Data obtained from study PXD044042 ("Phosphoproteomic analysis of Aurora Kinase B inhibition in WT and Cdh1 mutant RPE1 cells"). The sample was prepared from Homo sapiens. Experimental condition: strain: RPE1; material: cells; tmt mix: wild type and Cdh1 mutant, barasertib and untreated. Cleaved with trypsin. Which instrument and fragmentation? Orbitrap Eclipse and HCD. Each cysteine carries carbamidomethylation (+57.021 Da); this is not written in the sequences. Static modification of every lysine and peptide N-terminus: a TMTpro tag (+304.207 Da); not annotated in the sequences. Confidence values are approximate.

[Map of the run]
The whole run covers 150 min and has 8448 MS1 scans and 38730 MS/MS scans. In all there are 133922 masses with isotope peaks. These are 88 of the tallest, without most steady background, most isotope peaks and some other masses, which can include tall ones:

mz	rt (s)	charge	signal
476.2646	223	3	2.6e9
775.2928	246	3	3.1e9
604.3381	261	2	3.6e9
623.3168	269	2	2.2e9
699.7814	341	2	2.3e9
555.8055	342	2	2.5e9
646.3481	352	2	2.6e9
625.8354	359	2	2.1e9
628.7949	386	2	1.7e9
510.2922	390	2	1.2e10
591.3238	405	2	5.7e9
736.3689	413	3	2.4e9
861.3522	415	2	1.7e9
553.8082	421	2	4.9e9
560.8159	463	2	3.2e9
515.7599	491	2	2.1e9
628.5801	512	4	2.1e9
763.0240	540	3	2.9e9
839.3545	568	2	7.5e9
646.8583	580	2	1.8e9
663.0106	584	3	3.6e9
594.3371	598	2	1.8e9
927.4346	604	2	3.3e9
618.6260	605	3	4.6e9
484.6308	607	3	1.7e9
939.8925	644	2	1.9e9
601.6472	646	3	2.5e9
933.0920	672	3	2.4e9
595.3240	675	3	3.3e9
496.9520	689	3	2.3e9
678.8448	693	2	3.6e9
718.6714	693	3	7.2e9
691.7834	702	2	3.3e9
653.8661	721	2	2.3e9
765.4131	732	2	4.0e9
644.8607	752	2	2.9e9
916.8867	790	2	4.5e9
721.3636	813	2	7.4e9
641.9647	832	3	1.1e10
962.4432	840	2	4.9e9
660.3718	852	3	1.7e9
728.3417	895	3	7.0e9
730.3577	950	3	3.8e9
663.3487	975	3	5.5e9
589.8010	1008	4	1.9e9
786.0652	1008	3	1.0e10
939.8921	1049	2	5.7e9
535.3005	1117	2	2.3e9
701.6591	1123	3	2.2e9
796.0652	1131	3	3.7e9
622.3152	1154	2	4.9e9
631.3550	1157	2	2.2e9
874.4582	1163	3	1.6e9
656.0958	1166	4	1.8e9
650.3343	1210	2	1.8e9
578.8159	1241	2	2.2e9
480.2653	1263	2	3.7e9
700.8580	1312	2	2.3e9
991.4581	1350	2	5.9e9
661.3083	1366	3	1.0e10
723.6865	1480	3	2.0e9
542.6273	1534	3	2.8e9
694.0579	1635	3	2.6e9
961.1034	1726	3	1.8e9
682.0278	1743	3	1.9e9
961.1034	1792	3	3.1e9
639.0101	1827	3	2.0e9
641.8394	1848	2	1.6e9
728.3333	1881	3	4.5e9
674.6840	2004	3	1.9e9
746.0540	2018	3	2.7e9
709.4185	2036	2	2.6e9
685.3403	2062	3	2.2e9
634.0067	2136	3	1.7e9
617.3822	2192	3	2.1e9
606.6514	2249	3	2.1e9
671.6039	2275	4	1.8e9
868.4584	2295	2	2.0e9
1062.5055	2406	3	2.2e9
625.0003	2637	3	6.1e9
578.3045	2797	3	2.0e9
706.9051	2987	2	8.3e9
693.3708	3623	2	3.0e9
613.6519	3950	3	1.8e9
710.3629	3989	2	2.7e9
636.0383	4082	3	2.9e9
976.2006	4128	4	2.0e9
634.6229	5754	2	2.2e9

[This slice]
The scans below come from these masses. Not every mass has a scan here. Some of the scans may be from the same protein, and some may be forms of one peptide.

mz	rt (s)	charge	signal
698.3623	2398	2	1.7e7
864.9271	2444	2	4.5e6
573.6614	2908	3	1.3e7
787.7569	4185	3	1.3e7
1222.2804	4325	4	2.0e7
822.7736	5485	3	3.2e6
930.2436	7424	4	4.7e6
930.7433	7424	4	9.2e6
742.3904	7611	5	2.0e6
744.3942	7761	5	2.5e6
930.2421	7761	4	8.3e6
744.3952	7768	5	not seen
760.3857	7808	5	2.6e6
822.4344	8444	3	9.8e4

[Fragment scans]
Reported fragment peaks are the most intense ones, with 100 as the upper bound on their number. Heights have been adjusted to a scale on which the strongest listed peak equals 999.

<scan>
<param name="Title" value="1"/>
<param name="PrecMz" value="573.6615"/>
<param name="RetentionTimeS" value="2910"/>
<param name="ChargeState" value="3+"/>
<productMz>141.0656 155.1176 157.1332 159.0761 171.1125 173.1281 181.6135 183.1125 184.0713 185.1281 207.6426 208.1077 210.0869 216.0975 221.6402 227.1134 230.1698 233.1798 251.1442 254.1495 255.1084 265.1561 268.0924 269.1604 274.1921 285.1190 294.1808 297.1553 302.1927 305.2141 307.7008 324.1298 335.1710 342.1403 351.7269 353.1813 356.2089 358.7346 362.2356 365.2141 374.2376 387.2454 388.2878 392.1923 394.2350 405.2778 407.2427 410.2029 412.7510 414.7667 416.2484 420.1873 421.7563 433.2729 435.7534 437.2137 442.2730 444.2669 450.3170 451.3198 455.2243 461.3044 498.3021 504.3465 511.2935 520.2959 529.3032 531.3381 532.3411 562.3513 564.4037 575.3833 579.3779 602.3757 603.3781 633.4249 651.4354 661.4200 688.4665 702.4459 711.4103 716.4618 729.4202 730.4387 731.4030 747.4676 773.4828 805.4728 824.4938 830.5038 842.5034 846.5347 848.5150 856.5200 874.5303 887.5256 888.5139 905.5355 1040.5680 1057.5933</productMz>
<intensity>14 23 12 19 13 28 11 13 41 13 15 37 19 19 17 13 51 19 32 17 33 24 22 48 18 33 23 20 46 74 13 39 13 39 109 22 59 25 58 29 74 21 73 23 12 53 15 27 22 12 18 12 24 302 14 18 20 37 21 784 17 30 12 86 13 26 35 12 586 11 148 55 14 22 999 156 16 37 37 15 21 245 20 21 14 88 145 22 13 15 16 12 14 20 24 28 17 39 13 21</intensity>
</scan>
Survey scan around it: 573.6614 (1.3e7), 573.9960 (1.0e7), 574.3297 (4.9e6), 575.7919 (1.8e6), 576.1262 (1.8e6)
First choice: GAVALGTNS(ph)LK
Match probability: 0.99
Other possibilities: none
Peak assignments:
603.3781 → b4
451.3198 → y1
532.3411 → b3
433.2729 → b2
716.4618 → b5
633.4249 → y3-H3PO4
564.4037 → y2
773.4828 → b6
747.4676 → y4-H3PO4
504.3465 → a3
374.2376 → y4-H3PO4++
305.2141 → tag ion
362.2356 → b1
575.3833 → a4
405.2778 → a2
905.5355 → y6-H3PO4
688.4665 → a5
874.5303 → b7
1057.5933 → b9-H3PO4
856.5200 → b7-H2O
159.0761 → internal GT
216.0975 → internal TN
274.1921 → y2-NH3++
141.0656 → internal GT-H2O
731.4030 → y3
848.5150 → y5-H3PO4
171.1125 → internal AV
185.1281 → internal AL
157.1332 → internal AL-CO
846.5347 → a7

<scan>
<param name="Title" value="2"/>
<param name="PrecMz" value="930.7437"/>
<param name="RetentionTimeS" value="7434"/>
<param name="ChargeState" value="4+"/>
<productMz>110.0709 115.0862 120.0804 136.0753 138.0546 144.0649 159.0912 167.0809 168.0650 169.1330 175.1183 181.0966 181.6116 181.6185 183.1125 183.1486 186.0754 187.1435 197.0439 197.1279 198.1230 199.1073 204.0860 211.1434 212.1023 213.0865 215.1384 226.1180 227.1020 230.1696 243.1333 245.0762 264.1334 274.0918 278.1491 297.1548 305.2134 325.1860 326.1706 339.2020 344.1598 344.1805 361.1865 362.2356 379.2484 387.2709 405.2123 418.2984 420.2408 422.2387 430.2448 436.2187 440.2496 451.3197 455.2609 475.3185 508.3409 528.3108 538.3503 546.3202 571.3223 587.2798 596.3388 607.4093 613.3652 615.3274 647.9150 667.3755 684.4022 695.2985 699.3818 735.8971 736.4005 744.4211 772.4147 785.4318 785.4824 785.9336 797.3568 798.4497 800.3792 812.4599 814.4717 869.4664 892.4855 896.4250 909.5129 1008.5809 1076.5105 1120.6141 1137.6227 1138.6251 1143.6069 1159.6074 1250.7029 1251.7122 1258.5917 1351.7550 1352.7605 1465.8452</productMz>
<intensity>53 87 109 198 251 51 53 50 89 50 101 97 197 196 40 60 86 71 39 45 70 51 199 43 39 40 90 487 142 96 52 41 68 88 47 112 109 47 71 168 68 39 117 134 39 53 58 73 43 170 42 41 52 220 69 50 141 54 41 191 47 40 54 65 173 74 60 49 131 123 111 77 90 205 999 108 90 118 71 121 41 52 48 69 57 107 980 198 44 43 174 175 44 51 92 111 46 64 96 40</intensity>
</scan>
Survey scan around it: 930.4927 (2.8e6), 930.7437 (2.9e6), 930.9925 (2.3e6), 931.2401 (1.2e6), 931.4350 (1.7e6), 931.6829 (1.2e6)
First choice: GPSPEPPPS(ph)PLQVPTYPQLTLEVPQAPEVLR isolated at M+2
Match probability: 0.90
Other possibilities: none
Peak assignments:
772.4147 → b5
909.5129 → y8
744.4211 → a5
136.0753 → imm Y
1008.5809 → y9
546.3202 → b3
1138.6251 → y10 13C
1137.6227 → y10
613.3652 → y5
339.2020 → internal PLQ
362.2356 → b1
684.4022 → y6
297.1548 → internal PQA
1251.7122 → y11 13C
305.2134 → tag ion
175.1183 → y1
1352.7605 → y12 13C
1250.7029 → y11
326.1706 → internal EVP
455.2609 → y8++
869.4664 → b6
1351.7550 → y12
892.4855 → y8-NH3
596.3388 → y5-NH3
528.3108 → b3-H2O
387.2709 → y3
440.2496 → internal PQLT
812.4599 → y7
667.3755 → y6-NH3
325.1860 → internal QVP
587.2798 → internal PTYPQ
344.1805 → internal TLE

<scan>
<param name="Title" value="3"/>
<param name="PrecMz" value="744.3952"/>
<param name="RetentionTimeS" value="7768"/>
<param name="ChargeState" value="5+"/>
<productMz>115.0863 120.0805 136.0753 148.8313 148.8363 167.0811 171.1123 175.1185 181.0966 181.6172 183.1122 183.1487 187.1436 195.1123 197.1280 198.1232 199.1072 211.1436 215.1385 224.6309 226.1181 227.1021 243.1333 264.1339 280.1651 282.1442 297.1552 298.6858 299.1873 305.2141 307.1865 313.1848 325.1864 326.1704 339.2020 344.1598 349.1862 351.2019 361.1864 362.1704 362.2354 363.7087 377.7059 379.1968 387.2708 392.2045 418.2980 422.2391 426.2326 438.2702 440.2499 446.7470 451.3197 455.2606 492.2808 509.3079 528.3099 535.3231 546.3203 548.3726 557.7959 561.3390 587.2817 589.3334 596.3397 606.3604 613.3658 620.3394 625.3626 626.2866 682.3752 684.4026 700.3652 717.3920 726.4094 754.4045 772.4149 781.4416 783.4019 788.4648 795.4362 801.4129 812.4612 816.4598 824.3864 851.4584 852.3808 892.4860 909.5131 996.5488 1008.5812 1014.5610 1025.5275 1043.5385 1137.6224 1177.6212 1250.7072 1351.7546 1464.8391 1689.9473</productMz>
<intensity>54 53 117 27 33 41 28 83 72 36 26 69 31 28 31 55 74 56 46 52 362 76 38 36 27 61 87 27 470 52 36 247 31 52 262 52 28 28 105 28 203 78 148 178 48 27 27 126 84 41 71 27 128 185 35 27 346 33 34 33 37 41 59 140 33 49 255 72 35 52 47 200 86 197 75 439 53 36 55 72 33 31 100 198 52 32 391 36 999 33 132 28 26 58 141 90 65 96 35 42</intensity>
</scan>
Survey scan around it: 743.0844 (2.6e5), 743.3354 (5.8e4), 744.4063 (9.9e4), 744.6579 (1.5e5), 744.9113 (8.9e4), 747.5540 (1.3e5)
First choice: GPS(ph)PEPPPSPLQVPTYPQLTLEVPQAPEVLR
Match probability: 0.99
Other possibilities: none
Peak assignments:
909.5131 → y8
754.4045 → b5-H3PO4
852.3808 → b5
226.1181 → internal PQ
528.3099 → b3-H3PO4
339.2020 → internal PLQ
613.3658 → y5
362.2354 → b1
684.4026 → y6
455.2606 → y8++
379.1968 → internal PPPS
1137.6224 → y10
589.3334 → internal PPPSPL
1008.5812 → y9
136.0753 → imm Y
812.4612 → y7
1351.7546 → y12
297.1552 → internal PQA
700.3652 → internal PTYPQL
426.2326 → internal SPLQ
175.1185 → y1
227.1021 → internal PE
199.1072 → internal PT
181.0966 → internal PT-H2O
620.3394 → internal PPSPLQ
440.2499 → internal PQLT
183.1487 → internal PL-CO
1250.7072 → y11
282.1442 → internal PPS
587.2817 → internal PTYPQ
211.1436 → internal PL
198.1232 → internal PQ-CO
626.2866 → b3
824.3864 → a5
326.1704 → internal EVP
305.2141 → tag ion
344.1598 → internal PTY-H2O
387.2708 → y3
682.3752 → internal PQLTLE
215.1385 → internal LT
1689.9473 → y15
438.2702 → internal PLQV
243.1333 → internal LE
892.4860 → y8-NH3
307.1865 → y5++
264.1339 → internal PPS-H2O
625.3626 → b4-H3PO4
492.2808 → internal PPSPL
1464.8391 → y13
596.3397 → y5-NH3
535.3231 → internal PLQVP
795.4362 → y7-NH3
851.4584 → b6-H3PO4
187.1436 → internal LT-CO
197.1280 → internal VP
325.1864 → internal QVP
171.1123 → internal PT-CO
362.1704 → internal PTY
195.1123 → internal PP
446.7470 → y8-NH3++

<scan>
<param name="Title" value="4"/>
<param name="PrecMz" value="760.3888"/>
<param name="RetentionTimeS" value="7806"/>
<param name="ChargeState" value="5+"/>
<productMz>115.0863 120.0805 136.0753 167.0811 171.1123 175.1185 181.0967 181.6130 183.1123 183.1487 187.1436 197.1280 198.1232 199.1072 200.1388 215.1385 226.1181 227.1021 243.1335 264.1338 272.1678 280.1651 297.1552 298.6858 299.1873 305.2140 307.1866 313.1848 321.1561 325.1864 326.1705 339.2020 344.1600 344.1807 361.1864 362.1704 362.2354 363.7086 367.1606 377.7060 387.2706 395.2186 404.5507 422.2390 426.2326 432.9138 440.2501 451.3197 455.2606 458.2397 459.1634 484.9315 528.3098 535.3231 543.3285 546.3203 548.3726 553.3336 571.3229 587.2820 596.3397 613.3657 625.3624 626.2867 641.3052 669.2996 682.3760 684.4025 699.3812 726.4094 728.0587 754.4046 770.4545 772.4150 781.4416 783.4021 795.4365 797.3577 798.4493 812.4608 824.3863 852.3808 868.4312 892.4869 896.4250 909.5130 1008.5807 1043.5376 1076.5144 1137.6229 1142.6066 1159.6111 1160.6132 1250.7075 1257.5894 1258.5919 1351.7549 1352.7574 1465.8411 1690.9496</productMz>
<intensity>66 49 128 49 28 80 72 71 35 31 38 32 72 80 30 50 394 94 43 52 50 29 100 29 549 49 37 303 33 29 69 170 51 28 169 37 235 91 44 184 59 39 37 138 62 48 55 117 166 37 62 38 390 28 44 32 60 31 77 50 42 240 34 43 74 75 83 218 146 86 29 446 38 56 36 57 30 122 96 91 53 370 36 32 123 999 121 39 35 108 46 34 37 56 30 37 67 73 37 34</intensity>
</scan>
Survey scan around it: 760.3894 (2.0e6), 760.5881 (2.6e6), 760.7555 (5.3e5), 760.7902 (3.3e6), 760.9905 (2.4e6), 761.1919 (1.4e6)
Relative to scan 3, the neutral mass is about 79.97 Da heavier. Recurring here: scan 3's y6, y7, y8, y8++, y9, y10, y11 and y12.
First choice: GPS(ph)PEPPPS(ph)PLQVPTYPQLTLEVPQAPEVLR
Match probability: 0.75
Other possibilities: GPS(ph)PEPPPSPLQVPT(ph)YPQLTLEVPQAPEVLR (0.10)
Localization is not certain.
Peak assignments (best match):
909.5130 → y8
754.4046 → b5-H3PO4
226.1181 → internal PQ
528.3098 → b3-H3PO4
852.3808 → b5
613.3657 → y5
362.2354 → b1
684.4025 → y6
339.2020 → internal PLQ
455.2606 → y8++
136.0753 → imm Y
1008.5807 → y9
1137.6229 → y10
297.1552 → internal PQA
227.1021 → internal PE
812.4608 → y7
682.3760 → internal PQLTLE
199.1072 → internal PT
175.1185 → y1
669.2996 → internal PPPS(ph)PL
1352.7574 → y12 13C
198.1232 → internal PQ-CO
181.0967 → internal PT-H2O
326.1705 → internal EVP
1351.7549 → y12
426.2326 → internal QVPT
459.1634 → internal PPPS(ph)
387.2706 → y3
1250.7075 → y11
440.2501 → internal PQLT
824.3863 → a5
344.1600 → internal PTY-H2O
215.1385 → internal LT
587.2820 → internal PTYPQ
305.2140 → tag ion
243.1335 → internal LE
626.2867 → b3
596.3397 → y5-NH3
187.1436 → internal LT-CO
362.1704 → internal PTY
307.1866 → y5++
625.3624 → b4-H3PO4
892.4869 → y8-NH3
197.1280 → internal VP
553.3336 → internal PQLTL
795.4365 → y7-NH3
325.1864 → internal QVP
171.1123 → internal PT-CO
535.3231 → internal PLQVP
344.1807 → internal TLE

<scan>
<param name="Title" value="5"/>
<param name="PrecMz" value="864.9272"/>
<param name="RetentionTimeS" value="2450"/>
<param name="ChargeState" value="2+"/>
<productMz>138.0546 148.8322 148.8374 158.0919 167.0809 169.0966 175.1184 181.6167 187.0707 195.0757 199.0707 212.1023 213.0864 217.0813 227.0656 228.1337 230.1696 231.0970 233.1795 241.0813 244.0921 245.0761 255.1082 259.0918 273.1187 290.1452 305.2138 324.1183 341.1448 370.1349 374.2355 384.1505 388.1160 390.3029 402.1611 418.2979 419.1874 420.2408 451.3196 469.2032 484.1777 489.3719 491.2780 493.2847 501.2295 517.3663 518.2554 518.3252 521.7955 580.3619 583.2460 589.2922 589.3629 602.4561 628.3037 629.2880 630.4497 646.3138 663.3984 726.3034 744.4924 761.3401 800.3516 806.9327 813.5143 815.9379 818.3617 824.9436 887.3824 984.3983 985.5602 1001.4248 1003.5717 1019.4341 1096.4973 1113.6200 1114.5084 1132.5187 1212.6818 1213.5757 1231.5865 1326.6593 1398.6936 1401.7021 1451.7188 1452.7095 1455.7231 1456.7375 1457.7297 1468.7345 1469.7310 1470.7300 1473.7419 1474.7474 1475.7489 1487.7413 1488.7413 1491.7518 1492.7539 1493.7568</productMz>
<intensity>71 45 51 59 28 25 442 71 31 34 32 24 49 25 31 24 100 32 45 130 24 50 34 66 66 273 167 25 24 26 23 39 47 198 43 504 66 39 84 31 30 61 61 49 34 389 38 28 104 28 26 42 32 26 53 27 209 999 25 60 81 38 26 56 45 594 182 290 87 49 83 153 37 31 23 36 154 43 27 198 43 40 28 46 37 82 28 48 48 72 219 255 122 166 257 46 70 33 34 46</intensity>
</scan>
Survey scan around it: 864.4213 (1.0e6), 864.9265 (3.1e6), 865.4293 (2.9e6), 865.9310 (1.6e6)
First choice: no peptide assigned

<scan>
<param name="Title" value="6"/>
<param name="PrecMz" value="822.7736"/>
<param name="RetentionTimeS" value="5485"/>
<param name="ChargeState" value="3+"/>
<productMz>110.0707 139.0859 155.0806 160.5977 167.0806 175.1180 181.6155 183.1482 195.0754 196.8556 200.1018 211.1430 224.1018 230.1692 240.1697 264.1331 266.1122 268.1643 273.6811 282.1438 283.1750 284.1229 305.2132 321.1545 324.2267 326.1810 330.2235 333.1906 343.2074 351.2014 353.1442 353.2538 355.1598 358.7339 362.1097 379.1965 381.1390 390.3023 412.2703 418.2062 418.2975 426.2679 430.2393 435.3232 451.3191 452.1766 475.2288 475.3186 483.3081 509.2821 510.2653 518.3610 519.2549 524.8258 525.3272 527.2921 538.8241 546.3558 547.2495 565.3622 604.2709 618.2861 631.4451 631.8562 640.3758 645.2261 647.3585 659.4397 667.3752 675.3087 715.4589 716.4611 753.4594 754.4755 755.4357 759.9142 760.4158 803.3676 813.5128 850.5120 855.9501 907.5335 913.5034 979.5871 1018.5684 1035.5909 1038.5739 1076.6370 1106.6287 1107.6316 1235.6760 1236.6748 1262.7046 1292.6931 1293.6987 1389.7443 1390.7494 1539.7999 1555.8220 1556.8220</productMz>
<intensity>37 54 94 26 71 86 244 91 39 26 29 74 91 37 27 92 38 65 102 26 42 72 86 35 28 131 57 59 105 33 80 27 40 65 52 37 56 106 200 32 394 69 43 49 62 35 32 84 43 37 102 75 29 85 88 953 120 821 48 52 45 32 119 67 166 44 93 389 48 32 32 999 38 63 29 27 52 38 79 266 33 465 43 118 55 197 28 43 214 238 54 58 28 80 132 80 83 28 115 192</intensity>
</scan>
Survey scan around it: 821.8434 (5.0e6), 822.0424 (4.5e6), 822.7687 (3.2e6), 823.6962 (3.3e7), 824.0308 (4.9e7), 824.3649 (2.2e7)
First choice: LQIGPPS(ph)PGEAQGPLLPSPAR
Match probability: 0.99
Other possibilities: none
Peak assignments:
716.4611 → b4
527.2921 → y5
546.3558 → b2
907.5335 → y9
418.2975 → b1
659.4397 → b3
850.5120 → y8
1107.6316 → y11 13C
1106.6287 → y11
1035.5909 → y10
1556.8220 → y16-H3PO4 13C
640.3758 → y6
326.1810 → y3-NH3
631.4451 → a3
979.5871 → b7-H3PO4
1555.8220 → y16-H3PO4
390.3023 → a1
343.2074 → y3
510.2653 → y5-NH3
155.0806 → internal GP
264.1331 → internal PSP-H2O
183.1482 → internal PL-CO
175.1180 → y1
305.2132 → tag ion
1390.7494 → y14 13C
1292.6931 → y13
1389.7443 → y14
813.5128 → b5
518.3610 → a2
211.1430 → internal PL
284.1229 → internal PGE
268.1643 → internal IGP
1236.6748 → y12 13C
1018.5684 → y10-NH3
1235.6760 → y12
362.1097 → internal PPS(ph)
645.2261 → internal PPS(ph)PGE
430.2393 → y4
1076.6370 → b8-H3PO4
355.1598 → internal PGEA
266.1122 → internal PGE-H2O
753.4594 → y7
509.2821 → y5-H2O
200.1018 → internal AQ
324.2267 → internal PLL
1262.7046 → b10-H3PO4
282.1438 → internal PSP

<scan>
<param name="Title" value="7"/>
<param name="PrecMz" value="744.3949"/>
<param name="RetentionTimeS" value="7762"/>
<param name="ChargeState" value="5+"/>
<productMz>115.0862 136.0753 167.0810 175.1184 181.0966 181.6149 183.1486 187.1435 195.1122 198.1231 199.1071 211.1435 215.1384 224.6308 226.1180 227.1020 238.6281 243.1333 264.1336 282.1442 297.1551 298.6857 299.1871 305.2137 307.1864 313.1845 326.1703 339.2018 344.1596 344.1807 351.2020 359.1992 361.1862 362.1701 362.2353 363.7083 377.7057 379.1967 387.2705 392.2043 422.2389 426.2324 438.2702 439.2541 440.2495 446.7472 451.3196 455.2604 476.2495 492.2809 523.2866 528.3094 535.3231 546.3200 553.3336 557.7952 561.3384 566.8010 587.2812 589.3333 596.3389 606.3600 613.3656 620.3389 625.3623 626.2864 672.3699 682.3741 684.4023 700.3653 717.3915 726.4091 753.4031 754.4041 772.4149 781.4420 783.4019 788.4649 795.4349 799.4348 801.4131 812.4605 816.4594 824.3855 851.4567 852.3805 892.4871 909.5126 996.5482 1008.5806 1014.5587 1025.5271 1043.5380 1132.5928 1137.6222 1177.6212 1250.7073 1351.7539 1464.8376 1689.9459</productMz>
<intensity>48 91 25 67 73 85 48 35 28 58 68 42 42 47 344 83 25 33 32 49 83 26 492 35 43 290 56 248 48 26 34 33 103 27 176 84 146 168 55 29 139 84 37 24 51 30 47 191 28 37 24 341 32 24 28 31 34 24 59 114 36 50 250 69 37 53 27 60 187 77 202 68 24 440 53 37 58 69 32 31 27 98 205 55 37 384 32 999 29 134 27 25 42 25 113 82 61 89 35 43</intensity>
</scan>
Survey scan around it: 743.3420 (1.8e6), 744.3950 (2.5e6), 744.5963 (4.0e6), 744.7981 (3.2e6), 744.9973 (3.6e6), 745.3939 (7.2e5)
Same precursor as scan 3 and at about the same time. The peaks in common include scan 3's y8, y8++, y9, y10, y11, y12, y13 and y15.
First choice: GPS(ph)PEPPPSPLQVPTYPQLTLEVPQAPEVLR
Match probability: 0.99
Other possibilities: none
Peak assignments:
909.5126 → y8
754.4041 → b5-H3PO4
852.3805 → b5
226.1180 → internal PQ
528.3094 → b3-H3PO4
613.3656 → y5
339.2018 → internal PLQ
455.2604 → y8++
684.4023 → y6
362.2353 → b1
379.1967 → internal PPPS
1008.5806 → y9
589.3333 → internal PPPSPL
1137.6222 → y10
812.4605 → y7
136.0753 → imm Y
1351.7539 → y12
426.2324 → internal SPLQ
227.1020 → internal PE
297.1551 → internal PQA
700.3653 → internal PTYPQL
181.0966 → internal PT-H2O
620.3389 → internal PPSPLQ
199.1071 → internal PT
175.1184 → y1
1250.7073 → y11
682.3741 → internal PQLTLE
587.2812 → internal PTYPQ
198.1231 → internal PQ-CO
326.1703 → internal EVP
387.2705 → y3
824.3855 → a5
626.2864 → b3
440.2495 → internal PQLT
282.1442 → internal PPS
183.1486 → internal PL-CO
344.1596 → internal PTY-H2O
307.1864 → y5++
1689.9459 → y15
215.1384 → internal LT
211.1435 → internal PL
438.2702 → internal PLQV
851.4567 → b6-H3PO4
492.2809 → internal PPSPL
625.3623 → b4-H3PO4
596.3389 → y5-NH3
187.1435 → internal LT-CO
305.2137 → tag ion
1464.8376 → y13
243.1333 → internal LE
892.4871 → y8-NH3
264.1336 → internal PPS-H2O
795.4349 → y7-NH3
535.3231 → internal PLQVP
446.7472 → y8-NH3++
553.3336 → internal PQLTL
195.1122 → internal PP
476.2495 → internal PPPSP
362.1701 → internal PTY
344.1807 → internal TLE
1132.5928 → b9-H3PO4
439.2541 → internal LEVP
523.2866 → internal PSPLQ

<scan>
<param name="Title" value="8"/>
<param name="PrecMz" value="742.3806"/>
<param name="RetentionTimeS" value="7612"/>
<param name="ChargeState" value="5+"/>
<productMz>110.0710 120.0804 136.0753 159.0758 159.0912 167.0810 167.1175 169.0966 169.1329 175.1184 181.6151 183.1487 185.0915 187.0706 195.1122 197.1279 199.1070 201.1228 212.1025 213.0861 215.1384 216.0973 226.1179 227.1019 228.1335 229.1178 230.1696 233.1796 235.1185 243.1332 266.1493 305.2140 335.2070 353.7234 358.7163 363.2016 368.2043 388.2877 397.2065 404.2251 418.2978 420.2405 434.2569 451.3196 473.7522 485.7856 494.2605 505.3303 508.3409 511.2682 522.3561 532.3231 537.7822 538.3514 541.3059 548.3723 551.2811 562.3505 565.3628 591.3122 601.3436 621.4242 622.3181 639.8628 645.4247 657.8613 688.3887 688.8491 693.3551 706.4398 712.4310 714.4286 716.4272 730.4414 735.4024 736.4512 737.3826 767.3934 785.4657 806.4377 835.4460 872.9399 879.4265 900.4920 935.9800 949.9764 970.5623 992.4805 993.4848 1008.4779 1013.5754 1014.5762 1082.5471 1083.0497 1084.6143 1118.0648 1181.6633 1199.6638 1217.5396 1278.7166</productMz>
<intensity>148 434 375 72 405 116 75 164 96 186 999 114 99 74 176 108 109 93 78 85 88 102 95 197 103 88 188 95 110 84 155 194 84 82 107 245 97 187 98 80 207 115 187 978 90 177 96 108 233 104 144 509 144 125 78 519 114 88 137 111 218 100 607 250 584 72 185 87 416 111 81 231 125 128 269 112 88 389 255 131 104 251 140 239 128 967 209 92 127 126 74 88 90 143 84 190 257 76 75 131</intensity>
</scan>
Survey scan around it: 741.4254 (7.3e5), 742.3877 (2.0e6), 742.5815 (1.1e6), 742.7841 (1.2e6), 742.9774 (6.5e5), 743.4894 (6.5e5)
First choice: EVCWEQQLRPGGPGPPAAPPPALDALS(ph)PFLR
Match probability: 0.99
Other possibilities: none
Peak assignments:
949.9764 → b14++
532.3231 → y4
120.0804 → imm F
693.3551 → b3
159.0912 → imm W
767.3934 → b9++
1181.6633 → y11-H3PO4
785.4657 → y7-H3PO4
872.9399 → b12++
639.8628 → y12-H3PO4++
363.2016 → internal APPP
900.4920 → y8-H3PO4
714.4286 → y6-H3PO4
601.3436 → y5-H3PO4
305.2140 → tag ion
1118.0648 → b18++
434.2569 → b1
175.1184 → y1
688.3887 → y13-H3PO4++
266.1493 → internal PPA
1083.0497 → b17++ 13C
879.4265 → b4
1278.7166 → y12-H3PO4
1008.4779 → b5
591.3122 → internal PPPALD
505.3303 → a2
397.2065 → internal PALD
368.2043 → internal RPGG
494.2605 → internal PPALD
1082.5471 → b17++
737.3826 → y13++
1014.5762 → y9-H3PO4 13C
688.8491 → y12++
1084.6143 → y10-H3PO4
212.1025 → internal PGG
1013.5754 → y9-H3PO4

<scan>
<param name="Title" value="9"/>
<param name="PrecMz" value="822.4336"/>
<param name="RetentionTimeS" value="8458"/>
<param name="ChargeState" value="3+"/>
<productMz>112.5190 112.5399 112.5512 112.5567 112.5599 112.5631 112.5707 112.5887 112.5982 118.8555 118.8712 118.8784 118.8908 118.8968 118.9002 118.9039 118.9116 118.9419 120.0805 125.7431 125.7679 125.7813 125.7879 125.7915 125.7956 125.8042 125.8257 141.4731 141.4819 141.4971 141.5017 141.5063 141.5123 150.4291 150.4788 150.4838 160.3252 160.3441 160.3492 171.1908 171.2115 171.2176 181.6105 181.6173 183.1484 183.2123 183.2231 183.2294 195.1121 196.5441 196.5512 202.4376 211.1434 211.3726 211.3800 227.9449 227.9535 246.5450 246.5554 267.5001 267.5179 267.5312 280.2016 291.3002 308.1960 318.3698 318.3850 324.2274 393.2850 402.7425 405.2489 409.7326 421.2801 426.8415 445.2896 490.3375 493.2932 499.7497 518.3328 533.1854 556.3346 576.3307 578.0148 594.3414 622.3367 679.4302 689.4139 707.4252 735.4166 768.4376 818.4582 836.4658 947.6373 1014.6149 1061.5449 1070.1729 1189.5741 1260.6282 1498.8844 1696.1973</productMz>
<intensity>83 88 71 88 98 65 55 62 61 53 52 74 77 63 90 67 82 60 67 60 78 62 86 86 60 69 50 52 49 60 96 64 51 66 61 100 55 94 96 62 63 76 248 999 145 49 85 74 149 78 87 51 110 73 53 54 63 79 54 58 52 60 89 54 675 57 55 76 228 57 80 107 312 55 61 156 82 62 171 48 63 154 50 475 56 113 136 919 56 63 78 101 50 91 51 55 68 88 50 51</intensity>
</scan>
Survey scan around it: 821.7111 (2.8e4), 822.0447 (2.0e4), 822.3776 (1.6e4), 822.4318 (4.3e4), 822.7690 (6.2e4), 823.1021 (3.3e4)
First choice: ESTITLQQAEYEFLSFVR
Match probability: 0.45
Other possibilities: none
Peak assignments:
707.4252 → a4
594.3414 → a3
836.4658 → b5
1260.6282 → y10
493.2932 → a2
818.4582 → b5-H2O
1189.5741 → y9
120.0805 → imm F
768.4376 → y6
735.4166 → b4
622.3367 → b3

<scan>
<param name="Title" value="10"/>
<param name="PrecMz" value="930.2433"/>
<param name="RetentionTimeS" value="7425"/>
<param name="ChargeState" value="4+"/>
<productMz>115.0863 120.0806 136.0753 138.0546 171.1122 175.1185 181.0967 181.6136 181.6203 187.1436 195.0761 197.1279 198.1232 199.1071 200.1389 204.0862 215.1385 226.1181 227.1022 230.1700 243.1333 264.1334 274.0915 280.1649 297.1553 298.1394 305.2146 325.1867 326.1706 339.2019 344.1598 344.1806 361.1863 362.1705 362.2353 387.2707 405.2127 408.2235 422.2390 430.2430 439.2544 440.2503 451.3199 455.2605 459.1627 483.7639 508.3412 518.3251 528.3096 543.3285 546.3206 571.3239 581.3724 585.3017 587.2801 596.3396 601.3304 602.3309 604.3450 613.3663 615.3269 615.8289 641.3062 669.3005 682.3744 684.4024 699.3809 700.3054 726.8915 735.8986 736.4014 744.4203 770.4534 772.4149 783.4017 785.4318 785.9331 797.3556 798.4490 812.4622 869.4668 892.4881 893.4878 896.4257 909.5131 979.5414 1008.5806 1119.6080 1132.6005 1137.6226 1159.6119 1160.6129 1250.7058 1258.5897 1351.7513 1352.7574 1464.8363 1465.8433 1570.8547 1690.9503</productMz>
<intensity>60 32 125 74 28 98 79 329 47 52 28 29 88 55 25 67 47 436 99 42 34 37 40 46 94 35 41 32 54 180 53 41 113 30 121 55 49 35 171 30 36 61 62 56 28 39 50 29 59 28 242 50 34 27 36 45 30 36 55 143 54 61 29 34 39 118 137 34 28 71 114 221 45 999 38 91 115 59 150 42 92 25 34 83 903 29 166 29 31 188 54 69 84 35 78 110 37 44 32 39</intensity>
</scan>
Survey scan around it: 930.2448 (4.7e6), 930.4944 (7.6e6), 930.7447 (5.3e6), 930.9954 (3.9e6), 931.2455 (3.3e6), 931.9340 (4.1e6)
Same neutral mass as scan 3, at another charge, but 6 min earlier. A modification may sit on another residue here, which would move the fragments between the two sites. Shared peaks include scan 3's y7, y8, y8++, y9, y10, y11, y12 and y13.
First choice: GPSPEPPPS(ph)PLQVPTYPQLTLEVPQAPEVLR
Match probability: 0.98
Other possibilities: none
Peak assignments:
772.4149 → b5
909.5131 → y8
226.1181 → internal PQ
546.3206 → b3
744.4203 → a5
1137.6226 → y10
339.2019 → internal PLQ
1008.5806 → y9
613.3663 → y5
136.0753 → imm Y
362.2353 → b1
684.4024 → y6
1352.7574 → y12 13C
227.1022 → internal PE
175.1185 → y1
297.1553 → internal PQA
869.4668 → b6
198.1232 → internal PQ-CO
1250.7058 → y11
181.0967 → internal PT-H2O
1351.7513 → y12
440.2503 → internal PQLT
528.3096 → b3-H2O
455.2605 → y8++
199.1071 → internal PT
387.2707 → y3
326.1706 → internal EVP
344.1598 → internal PTY-H2O
187.1436 → internal LT-CO
215.1385 → internal LT
596.3396 → y5-NH3
1465.8433 → y13 13C
812.4622 → y7
305.2146 → tag ion
344.1806 → internal TLE
682.3744 → internal PQLTLE
1464.8363 → y13
439.2544 → internal LEVP
587.2801 → internal PTYPQ
298.1394 → internal APE
243.1333 → internal LE
700.3054 → internal PPS(ph)PLQ
669.3005 → internal PPPS(ph)PL
325.1867 → internal QVP
1132.6005 → b9-H3PO4
362.1705 → internal PTY
197.1279 → internal VP
1119.6080 → y10-H2O
518.3251 → a3
459.1627 → internal PPPS(ph)
171.1122 → internal PT-CO
892.4881 → y8-NH3

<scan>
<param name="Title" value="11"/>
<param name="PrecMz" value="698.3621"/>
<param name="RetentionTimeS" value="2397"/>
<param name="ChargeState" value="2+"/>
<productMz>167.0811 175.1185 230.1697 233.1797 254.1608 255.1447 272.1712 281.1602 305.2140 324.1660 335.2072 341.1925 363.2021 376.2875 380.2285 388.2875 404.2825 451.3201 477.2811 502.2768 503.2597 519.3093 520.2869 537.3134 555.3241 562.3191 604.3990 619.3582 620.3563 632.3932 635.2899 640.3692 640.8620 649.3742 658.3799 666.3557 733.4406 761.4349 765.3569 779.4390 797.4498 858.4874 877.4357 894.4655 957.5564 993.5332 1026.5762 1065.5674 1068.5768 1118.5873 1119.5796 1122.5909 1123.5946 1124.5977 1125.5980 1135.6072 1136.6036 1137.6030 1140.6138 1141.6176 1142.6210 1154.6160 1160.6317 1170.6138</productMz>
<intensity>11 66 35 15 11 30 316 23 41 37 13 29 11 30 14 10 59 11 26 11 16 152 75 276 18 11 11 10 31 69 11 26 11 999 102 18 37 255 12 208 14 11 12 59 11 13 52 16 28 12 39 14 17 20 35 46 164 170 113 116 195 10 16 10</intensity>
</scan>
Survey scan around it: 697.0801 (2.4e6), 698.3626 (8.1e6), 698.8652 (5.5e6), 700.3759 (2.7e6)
First choice: VDLEPVS(ph)PR
Match probability: 0.99
Other possibilities: none
Peak assignments:
649.3742 → parent-H3PO4++
272.1712 → y2
537.3134 → y5-H3PO4
761.4349 → b4
779.4390 → y7-H3PO4
519.3093 → b2
632.3932 → b3
175.1185 → y1
404.2825 → b1
894.4655 → y8-H3PO4
1026.5762 → b7-H3PO4
305.2140 → tag ion
733.4406 → a4
376.2875 → a1
255.1447 → y2-NH3
341.1925 → y3-H3PO4
666.3557 → y6-H3PO4
957.5564 → b6
858.4874 → b5
604.3990 → a3
254.1608 → y2-H2O
635.2899 → y5

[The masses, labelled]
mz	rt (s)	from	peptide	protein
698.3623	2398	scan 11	VDLEPVS(ph)PR	NCKAP5L
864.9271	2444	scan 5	no label	-
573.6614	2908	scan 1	GAVALGTNS(ph)LK	NCKAP5L
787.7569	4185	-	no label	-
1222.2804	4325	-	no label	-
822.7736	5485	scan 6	LQIGPPS(ph)PGEAQGPLLPSPAR	NCKAP5L
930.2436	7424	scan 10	GPSPEPPPS(ph)PLQVPTYPQLTLEVPQAPEVLR	NCKAP5L
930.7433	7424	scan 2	GPSPEPPPS(ph)PLQVPTYPQLTLEVPQAPEVLR isolated at M+2	NCKAP5L
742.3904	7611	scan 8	EVCWEQQLRPGGPGPPAAPPPALDALS(ph)PFLR	NCKAP5L
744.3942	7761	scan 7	GPS(ph)PEPPPSPLQVPTYPQLTLEVPQAPEVLR	NCKAP5L
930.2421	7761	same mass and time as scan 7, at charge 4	GPS(ph)PEPPPSPLQVPTYPQLTLEVPQAPEVLR	NCKAP5L
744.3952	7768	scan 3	GPS(ph)PEPPPSPLQVPTYPQLTLEVPQAPEVLR	NCKAP5L
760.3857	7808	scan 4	GPS(ph)PEPPPS(ph)PLQVPTYPQLTLEVPQAPEVLR (site uncertain)	NCKAP5L
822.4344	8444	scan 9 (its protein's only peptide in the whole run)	ESTITLQQAEYEFLSFVR (only a guess)	REXO2, if the peptide is right (rests on one peptide)

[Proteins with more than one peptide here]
- Scans 1, 2, 3, 4, 6, 7, 8, 10 and 11: 5 peptides of Nck-associated protein 5-like (NCKAP5L, Q9HCH0). These scans cover residues 155-185, 434-454, 569-599, 727-737 and 761-769 of its 1334 residues.